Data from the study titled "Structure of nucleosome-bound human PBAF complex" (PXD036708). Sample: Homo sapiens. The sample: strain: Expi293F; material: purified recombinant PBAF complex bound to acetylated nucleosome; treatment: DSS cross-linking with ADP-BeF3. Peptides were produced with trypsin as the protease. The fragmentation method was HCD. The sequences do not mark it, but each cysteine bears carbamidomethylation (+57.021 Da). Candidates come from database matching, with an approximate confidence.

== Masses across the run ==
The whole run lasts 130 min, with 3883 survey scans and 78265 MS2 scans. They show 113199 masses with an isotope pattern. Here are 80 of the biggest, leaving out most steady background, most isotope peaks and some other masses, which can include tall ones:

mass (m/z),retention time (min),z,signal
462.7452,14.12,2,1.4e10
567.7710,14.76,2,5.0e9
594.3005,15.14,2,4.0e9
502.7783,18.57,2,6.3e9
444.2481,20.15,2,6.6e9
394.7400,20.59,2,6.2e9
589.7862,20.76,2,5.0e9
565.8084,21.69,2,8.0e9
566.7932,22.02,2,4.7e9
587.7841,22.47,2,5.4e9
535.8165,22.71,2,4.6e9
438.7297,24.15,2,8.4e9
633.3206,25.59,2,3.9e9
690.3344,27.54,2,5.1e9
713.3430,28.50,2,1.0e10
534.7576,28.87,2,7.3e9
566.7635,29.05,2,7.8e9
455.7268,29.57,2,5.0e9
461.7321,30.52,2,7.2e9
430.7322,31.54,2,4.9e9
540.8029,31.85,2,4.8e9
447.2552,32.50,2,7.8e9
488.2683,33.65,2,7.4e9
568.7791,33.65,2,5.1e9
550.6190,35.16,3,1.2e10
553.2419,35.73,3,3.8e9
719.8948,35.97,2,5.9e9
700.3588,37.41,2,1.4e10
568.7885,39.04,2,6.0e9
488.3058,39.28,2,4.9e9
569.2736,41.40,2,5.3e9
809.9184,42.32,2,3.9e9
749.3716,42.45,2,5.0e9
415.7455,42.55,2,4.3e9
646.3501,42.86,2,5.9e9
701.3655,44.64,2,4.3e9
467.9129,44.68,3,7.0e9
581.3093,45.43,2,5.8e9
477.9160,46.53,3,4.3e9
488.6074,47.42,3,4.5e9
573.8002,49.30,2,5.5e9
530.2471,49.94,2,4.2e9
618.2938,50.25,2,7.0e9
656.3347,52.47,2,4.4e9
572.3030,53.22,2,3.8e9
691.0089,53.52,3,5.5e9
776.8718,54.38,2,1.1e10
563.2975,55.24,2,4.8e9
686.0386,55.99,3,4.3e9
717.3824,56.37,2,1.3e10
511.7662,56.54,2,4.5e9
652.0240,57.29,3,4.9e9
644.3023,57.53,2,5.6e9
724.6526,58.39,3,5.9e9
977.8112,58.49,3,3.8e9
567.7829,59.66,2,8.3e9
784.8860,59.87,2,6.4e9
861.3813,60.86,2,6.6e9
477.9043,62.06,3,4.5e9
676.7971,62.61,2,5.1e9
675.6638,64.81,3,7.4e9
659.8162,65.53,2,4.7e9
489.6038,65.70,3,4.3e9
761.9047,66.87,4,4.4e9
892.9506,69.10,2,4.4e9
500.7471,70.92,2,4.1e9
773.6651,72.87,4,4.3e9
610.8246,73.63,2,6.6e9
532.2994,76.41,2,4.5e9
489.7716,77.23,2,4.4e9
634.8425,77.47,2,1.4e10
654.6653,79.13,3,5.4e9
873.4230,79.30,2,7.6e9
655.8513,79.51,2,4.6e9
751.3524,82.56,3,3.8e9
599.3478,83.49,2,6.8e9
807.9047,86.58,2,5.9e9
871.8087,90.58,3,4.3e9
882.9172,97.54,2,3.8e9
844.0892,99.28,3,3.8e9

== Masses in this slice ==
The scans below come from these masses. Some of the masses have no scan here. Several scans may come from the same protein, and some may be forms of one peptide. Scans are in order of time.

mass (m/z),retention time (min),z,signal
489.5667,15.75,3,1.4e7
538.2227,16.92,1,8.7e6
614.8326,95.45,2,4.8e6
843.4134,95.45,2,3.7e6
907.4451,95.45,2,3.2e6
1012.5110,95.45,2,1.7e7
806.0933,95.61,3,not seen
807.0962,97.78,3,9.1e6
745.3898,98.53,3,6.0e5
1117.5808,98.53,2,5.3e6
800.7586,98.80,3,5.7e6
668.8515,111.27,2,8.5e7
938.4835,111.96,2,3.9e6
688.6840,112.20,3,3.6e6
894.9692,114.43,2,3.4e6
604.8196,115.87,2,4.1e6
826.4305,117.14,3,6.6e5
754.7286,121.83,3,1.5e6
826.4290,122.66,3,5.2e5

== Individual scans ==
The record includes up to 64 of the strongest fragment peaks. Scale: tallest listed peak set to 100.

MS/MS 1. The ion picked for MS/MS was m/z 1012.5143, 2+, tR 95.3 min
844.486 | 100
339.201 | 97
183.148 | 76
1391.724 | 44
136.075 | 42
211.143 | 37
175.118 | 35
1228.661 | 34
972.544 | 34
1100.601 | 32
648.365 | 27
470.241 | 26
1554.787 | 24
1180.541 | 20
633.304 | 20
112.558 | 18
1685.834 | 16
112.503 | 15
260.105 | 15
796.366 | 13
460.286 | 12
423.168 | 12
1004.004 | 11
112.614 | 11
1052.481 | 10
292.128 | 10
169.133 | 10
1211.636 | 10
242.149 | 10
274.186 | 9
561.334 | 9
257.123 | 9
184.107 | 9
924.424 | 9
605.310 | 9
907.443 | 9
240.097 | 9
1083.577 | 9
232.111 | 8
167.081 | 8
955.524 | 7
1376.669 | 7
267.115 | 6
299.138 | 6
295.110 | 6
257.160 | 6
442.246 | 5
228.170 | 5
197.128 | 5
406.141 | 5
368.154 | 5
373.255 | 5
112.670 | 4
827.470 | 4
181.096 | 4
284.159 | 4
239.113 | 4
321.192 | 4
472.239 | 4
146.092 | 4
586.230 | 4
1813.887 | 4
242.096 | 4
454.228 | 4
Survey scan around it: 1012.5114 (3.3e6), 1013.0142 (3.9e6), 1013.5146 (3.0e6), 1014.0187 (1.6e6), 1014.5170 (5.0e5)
Possible peptides: {"PIQMYYQQQPVSTSVVR": "99%"}
From: AT-rich interactive domain-containing protein 2 (ARID2, Q68CP9)
Interpreted peaks:
imm Y	136.075
internal PV-CO	169.133
y1	175.118
a2	183.148
internal PV	197.128
b2	211.143
internal QM-CO	232.111
internal IQ	242.149
internal QQ	257.123
y2-NH3	257.160
internal QM	260.105
internal MY-CO	267.115
y2	274.186
internal PVS	284.159
internal YQ	292.128
internal MY	295.110
b3-H2O	321.192
b3	339.201
y3	373.255
internal QMY	423.168
a4	442.246
y4	460.286
b4	470.241
internal PVSTS	472.239
y5	561.334
internal QMYY	586.230
a5	605.310
b5	633.304
y6	648.365
b6	796.366
y8	844.486
y15^2	907.443
b7	924.424
y9-NH3	955.524
y9	972.544
precursor-NH3^2	1004.004
b8	1052.481
y10-NH3	1083.577
y10	1100.601
b9	1180.541
y11-NH3	1211.636
y11	1228.661
b11	1376.669
y12	1391.724
y13	1554.787
y14	1685.834
y15	1813.887

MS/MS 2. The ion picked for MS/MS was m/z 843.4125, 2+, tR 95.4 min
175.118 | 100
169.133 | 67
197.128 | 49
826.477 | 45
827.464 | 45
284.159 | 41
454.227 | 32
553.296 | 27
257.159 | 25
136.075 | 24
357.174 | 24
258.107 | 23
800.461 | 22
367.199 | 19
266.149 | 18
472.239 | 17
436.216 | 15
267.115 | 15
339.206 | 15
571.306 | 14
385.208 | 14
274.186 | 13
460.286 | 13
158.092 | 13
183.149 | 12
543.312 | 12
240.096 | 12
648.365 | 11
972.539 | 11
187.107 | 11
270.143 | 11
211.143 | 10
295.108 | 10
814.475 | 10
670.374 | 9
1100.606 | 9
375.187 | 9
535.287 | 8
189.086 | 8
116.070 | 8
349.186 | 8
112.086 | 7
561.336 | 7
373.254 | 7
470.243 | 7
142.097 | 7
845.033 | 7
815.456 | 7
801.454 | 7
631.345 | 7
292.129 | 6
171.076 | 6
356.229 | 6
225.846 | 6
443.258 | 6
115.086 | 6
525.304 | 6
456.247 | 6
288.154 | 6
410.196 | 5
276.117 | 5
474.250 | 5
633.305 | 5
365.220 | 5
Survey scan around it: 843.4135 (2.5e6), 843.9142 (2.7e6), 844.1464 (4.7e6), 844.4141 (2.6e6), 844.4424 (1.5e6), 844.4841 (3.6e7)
Relative to scan 1, this peptide measures about 338.20 Da lighter. The two peak together, so the shorter may have broken off the longer in the ion source. Recurring here: that scan's y1, y2, y3, y4, y5, y6, y9 and y10. Moved by the same mass: that scan's b5 to 295.108 (b2 here).
Possible peptides: {"MYYQQQPVSTSVVR": "99%"}
From: AT-rich interactive domain-containing protein 2 (ARID2, Q68CP9)
Interpreted peaks:
imm R-NH3	112.086
imm Y	136.075
y1-NH3	158.092
y1	175.118
y2-NH3	257.159
internal STS-H2O	258.107
internal PVS-H2O	266.149
a2	267.115
internal VST-H2O	270.143
y2	274.186
internal STS	276.117
internal PVS	284.159
internal VST	288.154
b2	295.108
y3-NH3	356.229
y3	373.254
internal VSTS	375.187
internal PVST	385.208
y4-NH3	443.258
y4	460.286
internal PVSTS	472.239
y5	561.336
internal PVSTSV	571.306
y6	648.365
y8-H2O	826.477
y8-NH3	827.464
y9	972.539
y10	1100.606

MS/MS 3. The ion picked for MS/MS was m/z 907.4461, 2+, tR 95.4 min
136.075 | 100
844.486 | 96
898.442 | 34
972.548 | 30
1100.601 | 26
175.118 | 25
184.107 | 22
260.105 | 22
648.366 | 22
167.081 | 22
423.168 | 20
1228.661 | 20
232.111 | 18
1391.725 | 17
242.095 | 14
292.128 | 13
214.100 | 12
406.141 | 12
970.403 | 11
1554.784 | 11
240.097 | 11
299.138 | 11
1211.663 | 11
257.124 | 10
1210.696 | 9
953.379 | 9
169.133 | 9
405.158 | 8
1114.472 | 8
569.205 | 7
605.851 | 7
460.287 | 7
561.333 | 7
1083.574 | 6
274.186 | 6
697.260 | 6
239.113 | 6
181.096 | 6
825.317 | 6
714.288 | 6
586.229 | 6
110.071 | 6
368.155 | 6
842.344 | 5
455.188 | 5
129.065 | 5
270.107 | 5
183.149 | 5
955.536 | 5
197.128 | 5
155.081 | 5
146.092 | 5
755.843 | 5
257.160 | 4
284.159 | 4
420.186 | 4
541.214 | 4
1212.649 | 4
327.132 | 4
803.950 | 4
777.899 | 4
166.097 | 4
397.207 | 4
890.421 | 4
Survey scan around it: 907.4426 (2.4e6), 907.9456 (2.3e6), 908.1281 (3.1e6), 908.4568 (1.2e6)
Against scan 2, the neutral mass is about 128.07 Da heavier. The two peak together, so the shorter may have broken off the longer in the ion source. Shared peaks include that scan's y1, y2, y4, y5, y6, y9 and y10. Shifted by that mass: that scan's b2 to 423.168 (b3 here).
Possible peptides: {"QMYYQQQPVSTSVVR": "99%"}
From: AT-rich interactive domain-containing protein 2 (ARID2, Q68CP9)
Interpreted peaks:
imm Y	136.075
internal PV-CO	169.133
y1	175.118
internal PV	197.128
a2	232.111
b2-H2O	242.095
internal QQ	257.124
y2-NH3	257.160
b2	260.105
y2	274.186
internal PVS	284.159
internal YQ	292.128
internal YY-CO	299.138
internal YY	327.132
b3-H2O	405.158
b3-NH3	406.141
internal YQQ	420.186
b3	423.168
internal YYQ	455.188
y4	460.287
y5	561.333
b4-NH3	569.205
b4	586.229
y6	648.366
b5-NH3	697.260
b5	714.288
y13^2	777.899
b6-NH3	825.317
b6	842.344
y8	844.486
precursor-H2O^2	898.442
b7-NH3	953.379
b7	970.403
y9	972.548
y10-NH3	1083.574
y10	1100.601
y11	1228.661
y12	1391.725
y13	1554.784

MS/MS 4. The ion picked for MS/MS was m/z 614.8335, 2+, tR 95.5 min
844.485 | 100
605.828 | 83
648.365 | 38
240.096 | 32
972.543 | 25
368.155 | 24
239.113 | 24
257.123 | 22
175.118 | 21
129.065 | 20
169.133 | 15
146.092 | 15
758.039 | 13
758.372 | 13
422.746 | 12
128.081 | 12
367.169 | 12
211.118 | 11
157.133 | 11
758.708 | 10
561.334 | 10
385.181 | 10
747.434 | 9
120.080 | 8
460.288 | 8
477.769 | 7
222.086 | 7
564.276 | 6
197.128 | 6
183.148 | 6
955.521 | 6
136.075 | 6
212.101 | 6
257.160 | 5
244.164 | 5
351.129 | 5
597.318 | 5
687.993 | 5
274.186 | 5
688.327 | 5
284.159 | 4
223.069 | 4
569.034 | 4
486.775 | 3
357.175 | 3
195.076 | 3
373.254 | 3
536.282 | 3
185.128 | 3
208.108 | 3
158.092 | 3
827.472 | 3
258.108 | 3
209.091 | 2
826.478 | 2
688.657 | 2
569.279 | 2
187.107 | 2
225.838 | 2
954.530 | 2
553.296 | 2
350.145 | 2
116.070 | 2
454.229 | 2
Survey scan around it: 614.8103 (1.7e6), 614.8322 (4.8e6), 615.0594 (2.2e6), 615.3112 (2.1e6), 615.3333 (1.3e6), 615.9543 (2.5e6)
Compared with scan 2, the neutral mass is about 457.16 Da lighter. The two peak together, so the shorter may have broken off the longer in the ion source. Shared peaks include that scan's y1, y2, y3, y4, y5, y6 and y9.
Possible peptides: {"QQQPVSTSVVR": "99%"}
From: AT-rich interactive domain-containing protein 2 (ARID2, Q68CP9)
Interpreted peaks:
y1-NH3	158.092
internal PV-CO	169.133
y1	175.118
internal VS	187.107
internal PV	197.128
b2-H2O	239.113
b2-NH3	240.096
b2	257.123
y2-NH3	257.160
y2	274.186
internal PVS	284.159
b3-H2O	367.169
b3-NH3	368.155
y3	373.254
b3	385.181
y8^2	422.746
y4	460.288
y9-H2O^2	477.769
y9^2	486.775
y5	561.334
b5-NH3	564.276
precursor-H2O^2	605.828
y6	648.365
y7	747.434
y8-H2O	826.478
y8	844.485
y9-H2O	954.530
y9-NH3	955.521
y9	972.543

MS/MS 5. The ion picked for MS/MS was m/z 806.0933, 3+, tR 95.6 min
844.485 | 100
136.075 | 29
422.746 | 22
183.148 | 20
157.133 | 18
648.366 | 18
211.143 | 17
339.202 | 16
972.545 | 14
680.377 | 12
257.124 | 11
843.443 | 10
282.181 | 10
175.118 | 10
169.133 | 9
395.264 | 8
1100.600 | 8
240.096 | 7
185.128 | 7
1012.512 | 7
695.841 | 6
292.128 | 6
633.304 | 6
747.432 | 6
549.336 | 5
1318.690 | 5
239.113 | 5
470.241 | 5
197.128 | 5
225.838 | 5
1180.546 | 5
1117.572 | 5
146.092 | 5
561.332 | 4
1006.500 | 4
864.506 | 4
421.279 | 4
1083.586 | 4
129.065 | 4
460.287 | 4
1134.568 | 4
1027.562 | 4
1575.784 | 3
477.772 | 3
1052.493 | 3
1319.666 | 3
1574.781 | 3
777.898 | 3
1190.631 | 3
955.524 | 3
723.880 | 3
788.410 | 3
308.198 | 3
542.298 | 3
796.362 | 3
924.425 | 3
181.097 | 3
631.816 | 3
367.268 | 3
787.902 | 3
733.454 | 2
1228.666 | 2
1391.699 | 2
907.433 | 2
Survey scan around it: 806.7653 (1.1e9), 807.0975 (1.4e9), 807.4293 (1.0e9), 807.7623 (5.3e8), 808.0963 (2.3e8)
Possible peptides: not identified

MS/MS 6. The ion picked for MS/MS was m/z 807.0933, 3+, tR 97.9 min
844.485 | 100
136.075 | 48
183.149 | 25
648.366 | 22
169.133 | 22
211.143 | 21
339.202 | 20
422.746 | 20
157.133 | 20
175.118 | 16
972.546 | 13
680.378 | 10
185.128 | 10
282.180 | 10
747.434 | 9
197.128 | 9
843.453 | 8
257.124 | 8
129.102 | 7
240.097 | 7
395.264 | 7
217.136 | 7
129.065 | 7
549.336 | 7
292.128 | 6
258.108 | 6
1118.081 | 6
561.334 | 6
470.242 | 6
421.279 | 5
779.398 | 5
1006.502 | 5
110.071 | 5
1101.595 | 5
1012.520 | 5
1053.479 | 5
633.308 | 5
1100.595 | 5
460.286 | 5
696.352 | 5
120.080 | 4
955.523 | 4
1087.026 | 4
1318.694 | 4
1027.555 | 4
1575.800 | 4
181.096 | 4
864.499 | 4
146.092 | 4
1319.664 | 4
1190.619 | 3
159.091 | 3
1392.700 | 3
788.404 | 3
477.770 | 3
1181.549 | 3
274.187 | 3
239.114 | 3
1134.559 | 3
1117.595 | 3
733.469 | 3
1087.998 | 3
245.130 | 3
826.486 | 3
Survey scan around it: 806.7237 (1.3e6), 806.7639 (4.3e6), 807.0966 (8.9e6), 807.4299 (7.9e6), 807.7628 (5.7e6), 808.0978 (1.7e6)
Against scan 1, the neutral mass is about 395.24 Da heavier. The peaks in common include that scan's y1, y2, y4, y5, y6, y8, y9 and y10. Shifted by that mass: scan 1's b7 to 1319.664 (b11 here).
Possible peptides: {"AIPLPIQMYYQ[+0.9840]QQPVSTSVVR": "55%", "AIPLPIQMYYQQQPVSTSVVR selected as M+1": "25%", "AIPLPIQMYYQQ[+0.9840]QPVSTSVVR": "15%"}
From: AT-rich interactive domain-containing protein 2 (ARID2, Q68CP9)
Interpreted peaks (top candidate):
imm Y	136.075
a2	157.133
internal PV-CO	169.133
y1	175.118
internal IP-CO	183.149
b2	185.128
internal PV	197.128
internal IP	211.143
internal QQ	257.124
internal Q[+0.9840]Q	258.108
y2	274.187
b3	282.180
internal PIQ	339.202
b4	395.264
internal IPLP	421.279
y8^2	422.746
y4	460.286
internal PIQM	470.242
y9-H2O^2	477.770
internal PLPIQ	549.336
y5	561.334
internal PIQMY	633.308
y6	648.366
internal PLPIQM	680.378
y7	747.434
y8	844.485
b8	864.499
y9-NH3	955.523
y9	972.546
b9	1027.555
y10	1100.595
y10 13C	1101.595
y19^2	1118.081
b10	1190.619
b11	1319.664
y12	1392.700

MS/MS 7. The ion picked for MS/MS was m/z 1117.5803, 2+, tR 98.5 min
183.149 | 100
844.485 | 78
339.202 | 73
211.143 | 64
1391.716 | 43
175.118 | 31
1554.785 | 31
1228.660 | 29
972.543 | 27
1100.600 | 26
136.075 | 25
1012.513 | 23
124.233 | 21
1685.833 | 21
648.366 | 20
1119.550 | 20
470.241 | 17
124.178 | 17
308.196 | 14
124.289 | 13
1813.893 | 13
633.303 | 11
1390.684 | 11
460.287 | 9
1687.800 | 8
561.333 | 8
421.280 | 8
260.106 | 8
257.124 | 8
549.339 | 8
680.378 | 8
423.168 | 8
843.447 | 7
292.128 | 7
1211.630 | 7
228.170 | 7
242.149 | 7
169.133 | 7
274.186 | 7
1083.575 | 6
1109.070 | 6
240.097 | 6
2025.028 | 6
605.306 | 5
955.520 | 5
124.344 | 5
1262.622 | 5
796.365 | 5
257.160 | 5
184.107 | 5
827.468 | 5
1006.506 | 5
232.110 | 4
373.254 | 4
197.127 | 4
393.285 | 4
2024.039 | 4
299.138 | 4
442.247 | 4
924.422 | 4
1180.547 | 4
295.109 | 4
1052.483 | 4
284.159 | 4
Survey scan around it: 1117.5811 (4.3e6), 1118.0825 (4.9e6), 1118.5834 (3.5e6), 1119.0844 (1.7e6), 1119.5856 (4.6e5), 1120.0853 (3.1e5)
Compared with scan 1, this peptide measures about 210.13 Da heavier. Recurring here: scan 1's y8, y9, y10, y11, y12, y13, y14 and y15. Shifted by that mass: that scan's b3 to 549.339 (b5 here), b4 to 680.378 (b6 here), b5 to 843.447 (b7 here), b6 to 1006.506 (b8 here), b8 to 1262.622 (b10 here).
Possible peptides: {"PLPIQMYYQQQPVSTSVVR": "99%"}
From: AT-rich interactive domain-containing protein 2 (ARID2, Q68CP9)
Interpreted peaks:
imm Y	136.075
internal PV-CO	169.133
y1	175.118
a2	183.149
internal PV	197.127
b2	211.143
internal QM-CO	232.110
internal IQ	242.149
internal QQ	257.124
y2-NH3	257.160
internal QM	260.106
y2	274.186
internal PVS	284.159
internal YQ	292.128
internal MY	295.109
b3	308.196
internal PIQ	339.202
y3	373.254
a4	393.285
b4	421.280
internal QMY	423.168
y4	460.287
internal PIQM	470.241
b5	549.339
y5	561.333
internal PIQMY	633.303
y6	648.366
b6	680.378
internal PIQMYY	796.365
y8-NH3	827.468
b7	843.447
y8	844.485
y9-NH3	955.520
y9	972.543
b8	1006.506
y17^2	1012.513
y10-NH3	1083.575
y10	1100.600
precursor-NH3^2	1109.070
y11-NH3	1211.630
y11	1228.660
b10	1262.622
b11	1390.684
y12	1391.716
y13	1554.785
y14	1685.833
y15	1813.893
y17	2024.039
y17 13C	2025.028

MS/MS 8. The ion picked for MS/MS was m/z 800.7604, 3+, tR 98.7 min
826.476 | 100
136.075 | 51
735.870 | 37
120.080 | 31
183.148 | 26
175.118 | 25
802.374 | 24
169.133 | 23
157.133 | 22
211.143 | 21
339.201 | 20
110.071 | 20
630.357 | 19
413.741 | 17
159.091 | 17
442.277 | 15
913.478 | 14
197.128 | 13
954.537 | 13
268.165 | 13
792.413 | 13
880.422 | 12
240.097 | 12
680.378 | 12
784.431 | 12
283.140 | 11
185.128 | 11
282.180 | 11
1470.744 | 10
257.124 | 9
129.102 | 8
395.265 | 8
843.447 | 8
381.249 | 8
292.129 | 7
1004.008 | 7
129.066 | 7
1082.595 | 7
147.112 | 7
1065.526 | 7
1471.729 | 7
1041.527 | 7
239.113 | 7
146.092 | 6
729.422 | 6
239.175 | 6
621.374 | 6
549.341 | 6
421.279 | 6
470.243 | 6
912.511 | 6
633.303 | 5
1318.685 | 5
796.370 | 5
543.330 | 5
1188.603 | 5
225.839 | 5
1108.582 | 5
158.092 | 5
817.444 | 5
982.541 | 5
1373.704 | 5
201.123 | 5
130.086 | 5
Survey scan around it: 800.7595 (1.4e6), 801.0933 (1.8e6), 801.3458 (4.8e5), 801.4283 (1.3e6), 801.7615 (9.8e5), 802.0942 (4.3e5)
Possible peptides: {"AIPLPIQMYYQQQPVSTS[-18.0106]VVR": "80%"}
From: AT-rich interactive domain-containing protein 2 (ARID2, Q68CP9), if the peptide is right
Interpreted peaks:
imm Y	136.075
a2	157.133
y1-NH3	158.092
y1	175.118
b2	185.128
internal S[-18.0106]VV	268.165
b3	282.180
internal PIQ	339.201
b4	395.265
y8^2	413.741
internal IPLP	421.279
y4	442.277
internal PIQM	470.243
y5	543.330
internal PLPIQ	549.341
y6	630.357
internal PIQMY	633.303
internal PLPIQM	680.378
y7	729.422
internal PIQMYY	796.370
y8	826.476
y9	954.537
y10	1082.595
y19^2	1108.582
b11	1318.685
y12	1373.704

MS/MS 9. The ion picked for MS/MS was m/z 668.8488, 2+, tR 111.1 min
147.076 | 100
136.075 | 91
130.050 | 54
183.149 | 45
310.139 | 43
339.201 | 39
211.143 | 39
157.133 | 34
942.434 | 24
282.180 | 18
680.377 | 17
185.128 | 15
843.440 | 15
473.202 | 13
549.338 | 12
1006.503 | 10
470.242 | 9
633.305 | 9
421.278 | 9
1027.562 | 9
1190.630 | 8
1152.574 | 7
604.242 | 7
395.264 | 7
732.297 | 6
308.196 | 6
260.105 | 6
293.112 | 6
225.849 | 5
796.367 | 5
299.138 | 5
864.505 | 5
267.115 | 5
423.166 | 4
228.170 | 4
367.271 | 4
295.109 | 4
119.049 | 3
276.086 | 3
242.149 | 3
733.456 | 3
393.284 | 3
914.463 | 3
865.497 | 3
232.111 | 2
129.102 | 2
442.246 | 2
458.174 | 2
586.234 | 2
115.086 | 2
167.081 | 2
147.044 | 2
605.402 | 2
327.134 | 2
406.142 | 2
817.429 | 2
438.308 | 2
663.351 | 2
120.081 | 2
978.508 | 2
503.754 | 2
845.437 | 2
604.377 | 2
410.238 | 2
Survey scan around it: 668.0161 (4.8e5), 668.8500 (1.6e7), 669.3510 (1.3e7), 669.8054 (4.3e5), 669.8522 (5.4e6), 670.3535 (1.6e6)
Possible peptides: {"AIPLPIQMYYQ": "99%"}
From: AT-rich interactive domain-containing protein 2 (ARID2, Q68CP9)
Interpreted peaks:
y1-NH3	130.050
imm Y	136.075
y1	147.076
a2	157.133
internal IP-CO	183.149
b2	185.128
internal IP	211.143
internal QM-CO	232.111
internal IQ	242.149
internal QM	260.105
internal MY-CO	267.115
b3	282.180
y2-NH3	293.112
internal MY	295.109
internal YY-CO	299.138
internal PLP	308.196
y2	310.139
internal YY	327.134
internal PIQ	339.201
a4	367.271
b4	395.264
internal IPLP	421.278
internal QMY	423.166
internal MYY	458.174
internal PIQM	470.242
y3	473.202
internal PLPIQ	549.338
y4-H2O	586.234
y4	604.242
b6	605.402
internal PIQMY	633.305
internal PLPIQM	680.377
y5	732.297
b7	733.456
internal PIQMYY	796.367
b8	864.505
y7	942.434
b9	1027.562
y9	1152.574
b10	1190.630

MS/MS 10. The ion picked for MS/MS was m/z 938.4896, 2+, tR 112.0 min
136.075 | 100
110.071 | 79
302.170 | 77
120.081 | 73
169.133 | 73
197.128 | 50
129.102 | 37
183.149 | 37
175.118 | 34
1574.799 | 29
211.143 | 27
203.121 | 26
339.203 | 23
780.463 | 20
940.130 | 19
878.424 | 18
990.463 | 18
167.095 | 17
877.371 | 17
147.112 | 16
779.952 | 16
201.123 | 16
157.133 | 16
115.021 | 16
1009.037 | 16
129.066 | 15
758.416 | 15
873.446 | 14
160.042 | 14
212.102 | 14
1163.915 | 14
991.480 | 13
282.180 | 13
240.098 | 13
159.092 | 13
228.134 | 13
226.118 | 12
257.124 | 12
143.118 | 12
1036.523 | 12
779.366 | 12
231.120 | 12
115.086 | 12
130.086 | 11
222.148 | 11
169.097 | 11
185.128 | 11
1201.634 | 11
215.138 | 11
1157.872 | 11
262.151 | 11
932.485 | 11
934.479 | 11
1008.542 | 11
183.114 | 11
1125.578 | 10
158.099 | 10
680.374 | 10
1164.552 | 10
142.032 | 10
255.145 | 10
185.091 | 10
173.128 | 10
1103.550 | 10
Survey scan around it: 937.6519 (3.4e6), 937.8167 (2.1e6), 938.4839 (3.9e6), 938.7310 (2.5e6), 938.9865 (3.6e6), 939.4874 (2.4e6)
Possible peptides: unidentified

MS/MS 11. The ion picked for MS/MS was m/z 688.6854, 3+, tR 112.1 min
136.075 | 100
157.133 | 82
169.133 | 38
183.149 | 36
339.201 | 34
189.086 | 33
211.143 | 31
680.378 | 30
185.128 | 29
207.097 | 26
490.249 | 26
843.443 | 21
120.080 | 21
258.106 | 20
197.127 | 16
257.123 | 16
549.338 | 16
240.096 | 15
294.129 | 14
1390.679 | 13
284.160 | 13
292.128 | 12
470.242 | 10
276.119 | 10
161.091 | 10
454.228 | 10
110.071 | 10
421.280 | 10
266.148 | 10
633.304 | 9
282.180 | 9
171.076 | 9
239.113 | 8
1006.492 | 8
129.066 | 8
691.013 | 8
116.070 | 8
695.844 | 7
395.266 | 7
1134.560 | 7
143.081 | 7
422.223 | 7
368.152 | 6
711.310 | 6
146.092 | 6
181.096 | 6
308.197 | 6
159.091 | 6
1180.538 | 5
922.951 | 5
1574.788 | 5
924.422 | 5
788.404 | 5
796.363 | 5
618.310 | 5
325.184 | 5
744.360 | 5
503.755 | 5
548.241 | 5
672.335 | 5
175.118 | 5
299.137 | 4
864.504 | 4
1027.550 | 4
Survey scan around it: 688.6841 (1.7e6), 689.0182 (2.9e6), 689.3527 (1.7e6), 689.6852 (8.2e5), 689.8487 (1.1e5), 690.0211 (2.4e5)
Against scan 9, the neutral mass is about 727.35 Da heavier. The peaks in common include that scan's b2, b3, b4, b8 and b9.
Possible peptides: {"AIPLPIQMYYQQQPVSTS": "99%"}
From: AT-rich interactive domain-containing protein 2 (ARID2, Q68CP9)
Interpreted peaks:
imm Y	136.075
a2	157.133
b2	185.128
y2-H2O	189.086
y2	207.097
internal PVS-H2O	266.148
y3-H2O	276.119
b3	282.180
internal PVS	284.160
y3	294.129
internal PLP	308.197
internal QPV	325.184
internal PIQ	339.201
b4	395.266
internal IPLP	421.280
internal PIQM	470.242
y5	490.249
internal YQQQ	548.241
internal PLPIQ	549.338
y6	618.310
internal PIQMY	633.304
internal PLPIQM	680.378
internal PIQMYY	796.363
b8	864.504
b9	1027.550
b13	1574.788

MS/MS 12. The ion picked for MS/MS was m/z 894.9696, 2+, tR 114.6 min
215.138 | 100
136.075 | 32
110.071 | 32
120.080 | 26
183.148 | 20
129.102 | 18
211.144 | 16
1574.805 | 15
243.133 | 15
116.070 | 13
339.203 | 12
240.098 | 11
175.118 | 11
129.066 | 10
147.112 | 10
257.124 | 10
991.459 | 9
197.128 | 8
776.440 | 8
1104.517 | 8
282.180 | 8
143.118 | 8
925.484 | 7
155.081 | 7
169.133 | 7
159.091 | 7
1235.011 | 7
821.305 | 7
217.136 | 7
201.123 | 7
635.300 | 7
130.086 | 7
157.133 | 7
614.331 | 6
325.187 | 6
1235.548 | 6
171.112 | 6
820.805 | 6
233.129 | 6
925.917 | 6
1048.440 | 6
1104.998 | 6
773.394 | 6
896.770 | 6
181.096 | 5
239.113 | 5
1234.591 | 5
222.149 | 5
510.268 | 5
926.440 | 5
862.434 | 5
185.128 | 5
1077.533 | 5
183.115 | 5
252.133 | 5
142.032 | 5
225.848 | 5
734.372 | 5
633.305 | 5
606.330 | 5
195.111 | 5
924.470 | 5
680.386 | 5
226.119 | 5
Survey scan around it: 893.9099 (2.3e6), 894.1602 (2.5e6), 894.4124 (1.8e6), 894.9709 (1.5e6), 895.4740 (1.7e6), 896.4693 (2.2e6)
Possible peptides: {"AIPLPIQMYYQQQPV": "50%"}
From: AT-rich interactive domain-containing protein 2 (ARID2, Q68CP9), if the peptide is right
Interpreted peaks:
imm Y	136.075
a2	157.133
b2	185.128
y2-H2O	197.128
y2	215.138
b3	282.180
y3-H2O	325.187
internal PIQ	339.203
internal PIQMY	633.305
b13	1574.805

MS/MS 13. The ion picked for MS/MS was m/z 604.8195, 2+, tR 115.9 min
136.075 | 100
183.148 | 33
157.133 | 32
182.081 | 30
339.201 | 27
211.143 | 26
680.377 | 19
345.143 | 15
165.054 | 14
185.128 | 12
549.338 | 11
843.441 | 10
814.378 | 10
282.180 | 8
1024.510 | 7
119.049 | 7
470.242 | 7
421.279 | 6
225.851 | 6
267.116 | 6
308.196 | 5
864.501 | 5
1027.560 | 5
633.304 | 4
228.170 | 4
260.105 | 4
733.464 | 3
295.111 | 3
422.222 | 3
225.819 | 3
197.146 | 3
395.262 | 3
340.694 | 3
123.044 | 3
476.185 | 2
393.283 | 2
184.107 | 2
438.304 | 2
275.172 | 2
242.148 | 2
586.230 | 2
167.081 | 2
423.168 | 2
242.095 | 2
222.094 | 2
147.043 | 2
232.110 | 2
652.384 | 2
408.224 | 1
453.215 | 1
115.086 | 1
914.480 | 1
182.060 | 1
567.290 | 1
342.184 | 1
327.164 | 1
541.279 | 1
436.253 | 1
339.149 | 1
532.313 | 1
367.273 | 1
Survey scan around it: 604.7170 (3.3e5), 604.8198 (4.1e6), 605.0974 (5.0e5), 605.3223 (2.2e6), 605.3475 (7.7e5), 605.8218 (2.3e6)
Relative to scan 9, the neutral mass is about 128.06 Da lighter. Recurring here: scan 9's b2, b3, b4, b7, b8 and b9. Shifted by that mass: that scan's y2 to 182.081 (y1 here), y3 to 345.143 (y2 here), y4 to 476.185 (y3 here), y7 to 814.378 (y6 here), y9 to 1024.510 (y8 here).
Possible peptides: {"AIPLPIQMYY": "99%"}
From: AT-rich interactive domain-containing protein 2 (ARID2, Q68CP9)
Interpreted peaks:
imm Y	136.075
a2	157.133
y1	182.081
internal IP-CO	183.148
b2	185.128
internal IP	211.143
internal QM-CO	232.110
internal IQ	242.148
internal QM	260.105
internal MY-CO	267.116
b3	282.180
internal MY	295.111
internal PLP	308.196
internal PIQ	339.201
y2	345.143
b4	395.262
internal IPLP	421.279
internal QMY	423.168
internal PIQM	470.242
y3	476.185
internal PLPIQ	549.338
y4-H2O	586.230
internal PIQMY	633.304
internal PLPIQM	680.377
b7	733.464
y6	814.378
b8	864.501
y8	1024.510
b9	1027.560

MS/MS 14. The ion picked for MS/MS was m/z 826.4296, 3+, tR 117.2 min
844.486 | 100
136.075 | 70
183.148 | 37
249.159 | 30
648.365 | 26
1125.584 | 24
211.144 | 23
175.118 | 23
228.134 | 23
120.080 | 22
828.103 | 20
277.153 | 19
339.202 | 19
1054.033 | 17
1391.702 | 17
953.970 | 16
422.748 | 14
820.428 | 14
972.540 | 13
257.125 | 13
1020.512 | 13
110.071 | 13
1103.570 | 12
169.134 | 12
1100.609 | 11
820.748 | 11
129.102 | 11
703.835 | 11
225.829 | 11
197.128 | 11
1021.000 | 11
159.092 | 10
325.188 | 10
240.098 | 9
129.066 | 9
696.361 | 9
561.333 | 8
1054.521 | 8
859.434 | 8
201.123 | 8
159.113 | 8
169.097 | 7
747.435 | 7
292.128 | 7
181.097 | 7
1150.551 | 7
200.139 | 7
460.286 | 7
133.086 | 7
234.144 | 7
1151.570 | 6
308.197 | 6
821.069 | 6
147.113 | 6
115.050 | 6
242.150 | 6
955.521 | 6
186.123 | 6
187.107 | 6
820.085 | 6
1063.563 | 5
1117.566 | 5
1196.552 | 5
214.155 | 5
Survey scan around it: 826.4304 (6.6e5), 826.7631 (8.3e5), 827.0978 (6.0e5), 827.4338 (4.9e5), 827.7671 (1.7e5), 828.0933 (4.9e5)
Against scan 7, the neutral mass is about 243.12 Da heavier. The peaks in common include that scan's y1, y4, y5, y6, y8, y9, y10 and y12.
Possible peptides: {"[+43.0058]-AIPLPIQM[+15.9949]YYQQQPVSTSVVR": "85%"}
From: AT-rich interactive domain-containing protein 2 (ARID2, Q68CP9)
Interpreted peaks:
b1	115.050
imm Y	136.075
internal VS-CO	159.113
internal VS-H2O	169.097
internal PV-CO	169.134
y1	175.118
internal IP-CO	183.148
internal VS	187.107
internal PV	197.128
a2	200.139
internal IP	211.144
internal IQ-CO	214.155
b2	228.134
internal IQ	242.150
internal QQ	257.125
internal YQ	292.128
internal PLP	308.197
b3	325.188
internal PIQ	339.202
y8^2	422.748
y4	460.286
y5	561.333
y6	648.365
y12^2	696.361
y7	747.435
precursor-H2O^3	820.428
precursor-NH3^3	820.748
y8	844.486
y9-NH3	955.521
y9	972.540
y17^2	1020.512
y10	1100.609
y19^2	1125.584
y12	1391.702

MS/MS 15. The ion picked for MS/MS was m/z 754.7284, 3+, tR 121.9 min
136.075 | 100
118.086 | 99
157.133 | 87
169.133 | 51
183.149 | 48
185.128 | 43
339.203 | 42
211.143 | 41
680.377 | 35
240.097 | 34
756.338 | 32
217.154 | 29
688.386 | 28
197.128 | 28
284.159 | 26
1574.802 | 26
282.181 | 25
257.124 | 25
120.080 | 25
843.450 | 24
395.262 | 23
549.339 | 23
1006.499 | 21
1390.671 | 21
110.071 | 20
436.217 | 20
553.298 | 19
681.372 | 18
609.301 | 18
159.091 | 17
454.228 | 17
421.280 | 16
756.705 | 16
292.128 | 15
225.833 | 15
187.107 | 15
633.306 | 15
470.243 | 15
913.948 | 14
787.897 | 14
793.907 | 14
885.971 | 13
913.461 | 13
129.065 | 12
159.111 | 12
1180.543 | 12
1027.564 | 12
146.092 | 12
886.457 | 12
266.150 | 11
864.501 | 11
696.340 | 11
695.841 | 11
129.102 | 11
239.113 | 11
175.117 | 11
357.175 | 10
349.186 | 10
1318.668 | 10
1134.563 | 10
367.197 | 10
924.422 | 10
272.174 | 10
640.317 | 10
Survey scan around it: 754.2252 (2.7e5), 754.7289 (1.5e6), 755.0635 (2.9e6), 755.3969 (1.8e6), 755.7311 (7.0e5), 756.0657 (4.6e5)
Relative to scan 11, this peptide measures about 198.13 Da heavier. The peaks in common include that scan's b2, b3, b4, b8, b9 and b13. Moved by the same mass: that scan's y5 to 688.386 (y7 here).
Possible peptides: {"AIPLPIQMYYQQQPVSTSVV": "90%"}
From: AT-rich interactive domain-containing protein 2 (ARID2, Q68CP9)
Interpreted peaks:
y1	118.086
imm Y	136.075
a2	157.133
b2	185.128
y2	217.154
internal PVS-H2O	266.150
b3	282.181
internal PVS	284.159
internal PIQ	339.203
b4	395.262
internal IPLP	421.280
internal PIQM	470.243
internal PLPIQ	549.339
internal PIQMY	633.306
internal PLPIQM	680.377
y7	688.386
b8	864.501
b9	1027.564
b13	1574.802

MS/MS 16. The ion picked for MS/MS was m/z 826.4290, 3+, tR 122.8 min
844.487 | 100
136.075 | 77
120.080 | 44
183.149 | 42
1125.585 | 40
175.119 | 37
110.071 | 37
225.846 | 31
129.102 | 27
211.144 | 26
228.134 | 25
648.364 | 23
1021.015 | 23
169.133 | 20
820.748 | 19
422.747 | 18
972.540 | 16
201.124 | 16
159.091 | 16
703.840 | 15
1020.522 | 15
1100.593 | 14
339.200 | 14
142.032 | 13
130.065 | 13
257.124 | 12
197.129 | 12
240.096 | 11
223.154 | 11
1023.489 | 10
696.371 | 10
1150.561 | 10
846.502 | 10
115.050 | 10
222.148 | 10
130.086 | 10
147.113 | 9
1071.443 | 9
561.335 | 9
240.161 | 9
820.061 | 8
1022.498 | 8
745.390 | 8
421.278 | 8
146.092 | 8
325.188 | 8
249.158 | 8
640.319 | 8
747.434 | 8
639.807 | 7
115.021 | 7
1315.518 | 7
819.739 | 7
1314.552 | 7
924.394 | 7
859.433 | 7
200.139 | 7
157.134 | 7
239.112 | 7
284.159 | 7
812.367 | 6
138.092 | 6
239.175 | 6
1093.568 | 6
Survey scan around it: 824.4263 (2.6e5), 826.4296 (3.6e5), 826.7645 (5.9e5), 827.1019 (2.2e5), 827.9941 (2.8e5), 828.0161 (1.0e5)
Same precursor as scan 14, but 6 min later. Shared peaks include that scan's y7, y8, y8^2, y9, y10, y12^2, y17^2 and y19^2.
Possible peptides: {"[+43.0058]-AIPLPIQM[+15.9949]YYQQQPVSTSVVR": "85%"}
From: AT-rich interactive domain-containing protein 2 (ARID2, Q68CP9)
Interpreted peaks:
b1	115.050
imm Y	136.075
internal PV-CO	169.133
y1	175.119
internal IP-CO	183.149
internal PV	197.129
a2	200.139
internal IP	211.144
b2	228.134
internal QQ	257.124
internal PVS	284.159
b3	325.188
internal PIQ	339.200
internal IPLP	421.278
y8^2	422.747
y5	561.335
y6	648.364
y12^2	696.371
y7	747.434
internal PIQM[+15.9949]YY	812.367
precursor-NH3^3	820.748
y8	844.487
y9	972.540
y17^2	1020.522
y17^2 13C	1021.015
y10	1100.593
y19^2	1125.585

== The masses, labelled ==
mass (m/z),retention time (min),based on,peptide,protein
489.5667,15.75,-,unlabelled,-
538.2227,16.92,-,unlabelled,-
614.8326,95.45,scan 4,QQQPVSTSVVR,ARID2
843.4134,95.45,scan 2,MYYQQQPVSTSVVR,ARID2
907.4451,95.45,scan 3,QMYYQQQPVSTSVVR,ARID2
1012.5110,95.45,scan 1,PIQMYYQQQPVSTSVVR,ARID2
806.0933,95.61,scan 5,unlabelled,-
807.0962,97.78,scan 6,AIPLPIQMYYQ[+0.9840]QQPVSTSVVR (modification uncertain),ARID2
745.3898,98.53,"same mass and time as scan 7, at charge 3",PLPIQMYYQQQPVSTSVVR,ARID2
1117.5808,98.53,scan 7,PLPIQMYYQQQPVSTSVVR,ARID2
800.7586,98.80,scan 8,AIPLPIQMYYQQQPVSTS[-18.0106]VVR (uncertain),"ARID2, if the peptide is right"
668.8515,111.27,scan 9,AIPLPIQMYYQ,ARID2
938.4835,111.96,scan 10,unlabelled,-
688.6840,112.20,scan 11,AIPLPIQMYYQQQPVSTS,ARID2
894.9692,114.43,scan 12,AIPLPIQMYYQQQPV (only a guess),"ARID2, if the peptide is right"
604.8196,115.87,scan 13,AIPLPIQMYY,ARID2
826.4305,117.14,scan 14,[+43.0058]-AIPLPIQM[+15.9949]YYQQQPVSTSVVR,ARID2
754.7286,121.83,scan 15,AIPLPIQMYYQQQPVSTSVV,ARID2
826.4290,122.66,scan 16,[+43.0058]-AIPLPIQM[+15.9949]YYQQQPVSTSVVR,ARID2

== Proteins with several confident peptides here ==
- Scans 1, 2, 3, 4, 6, 7, 9, 11, 13, 14, 15 and 16: 10 peptides of AT-rich interactive domain-containing protein 2 (ARID2, Q68CP9). These scans cover residues 603-623 of its 1835 residues. Scans 8 and 12 may belong here too.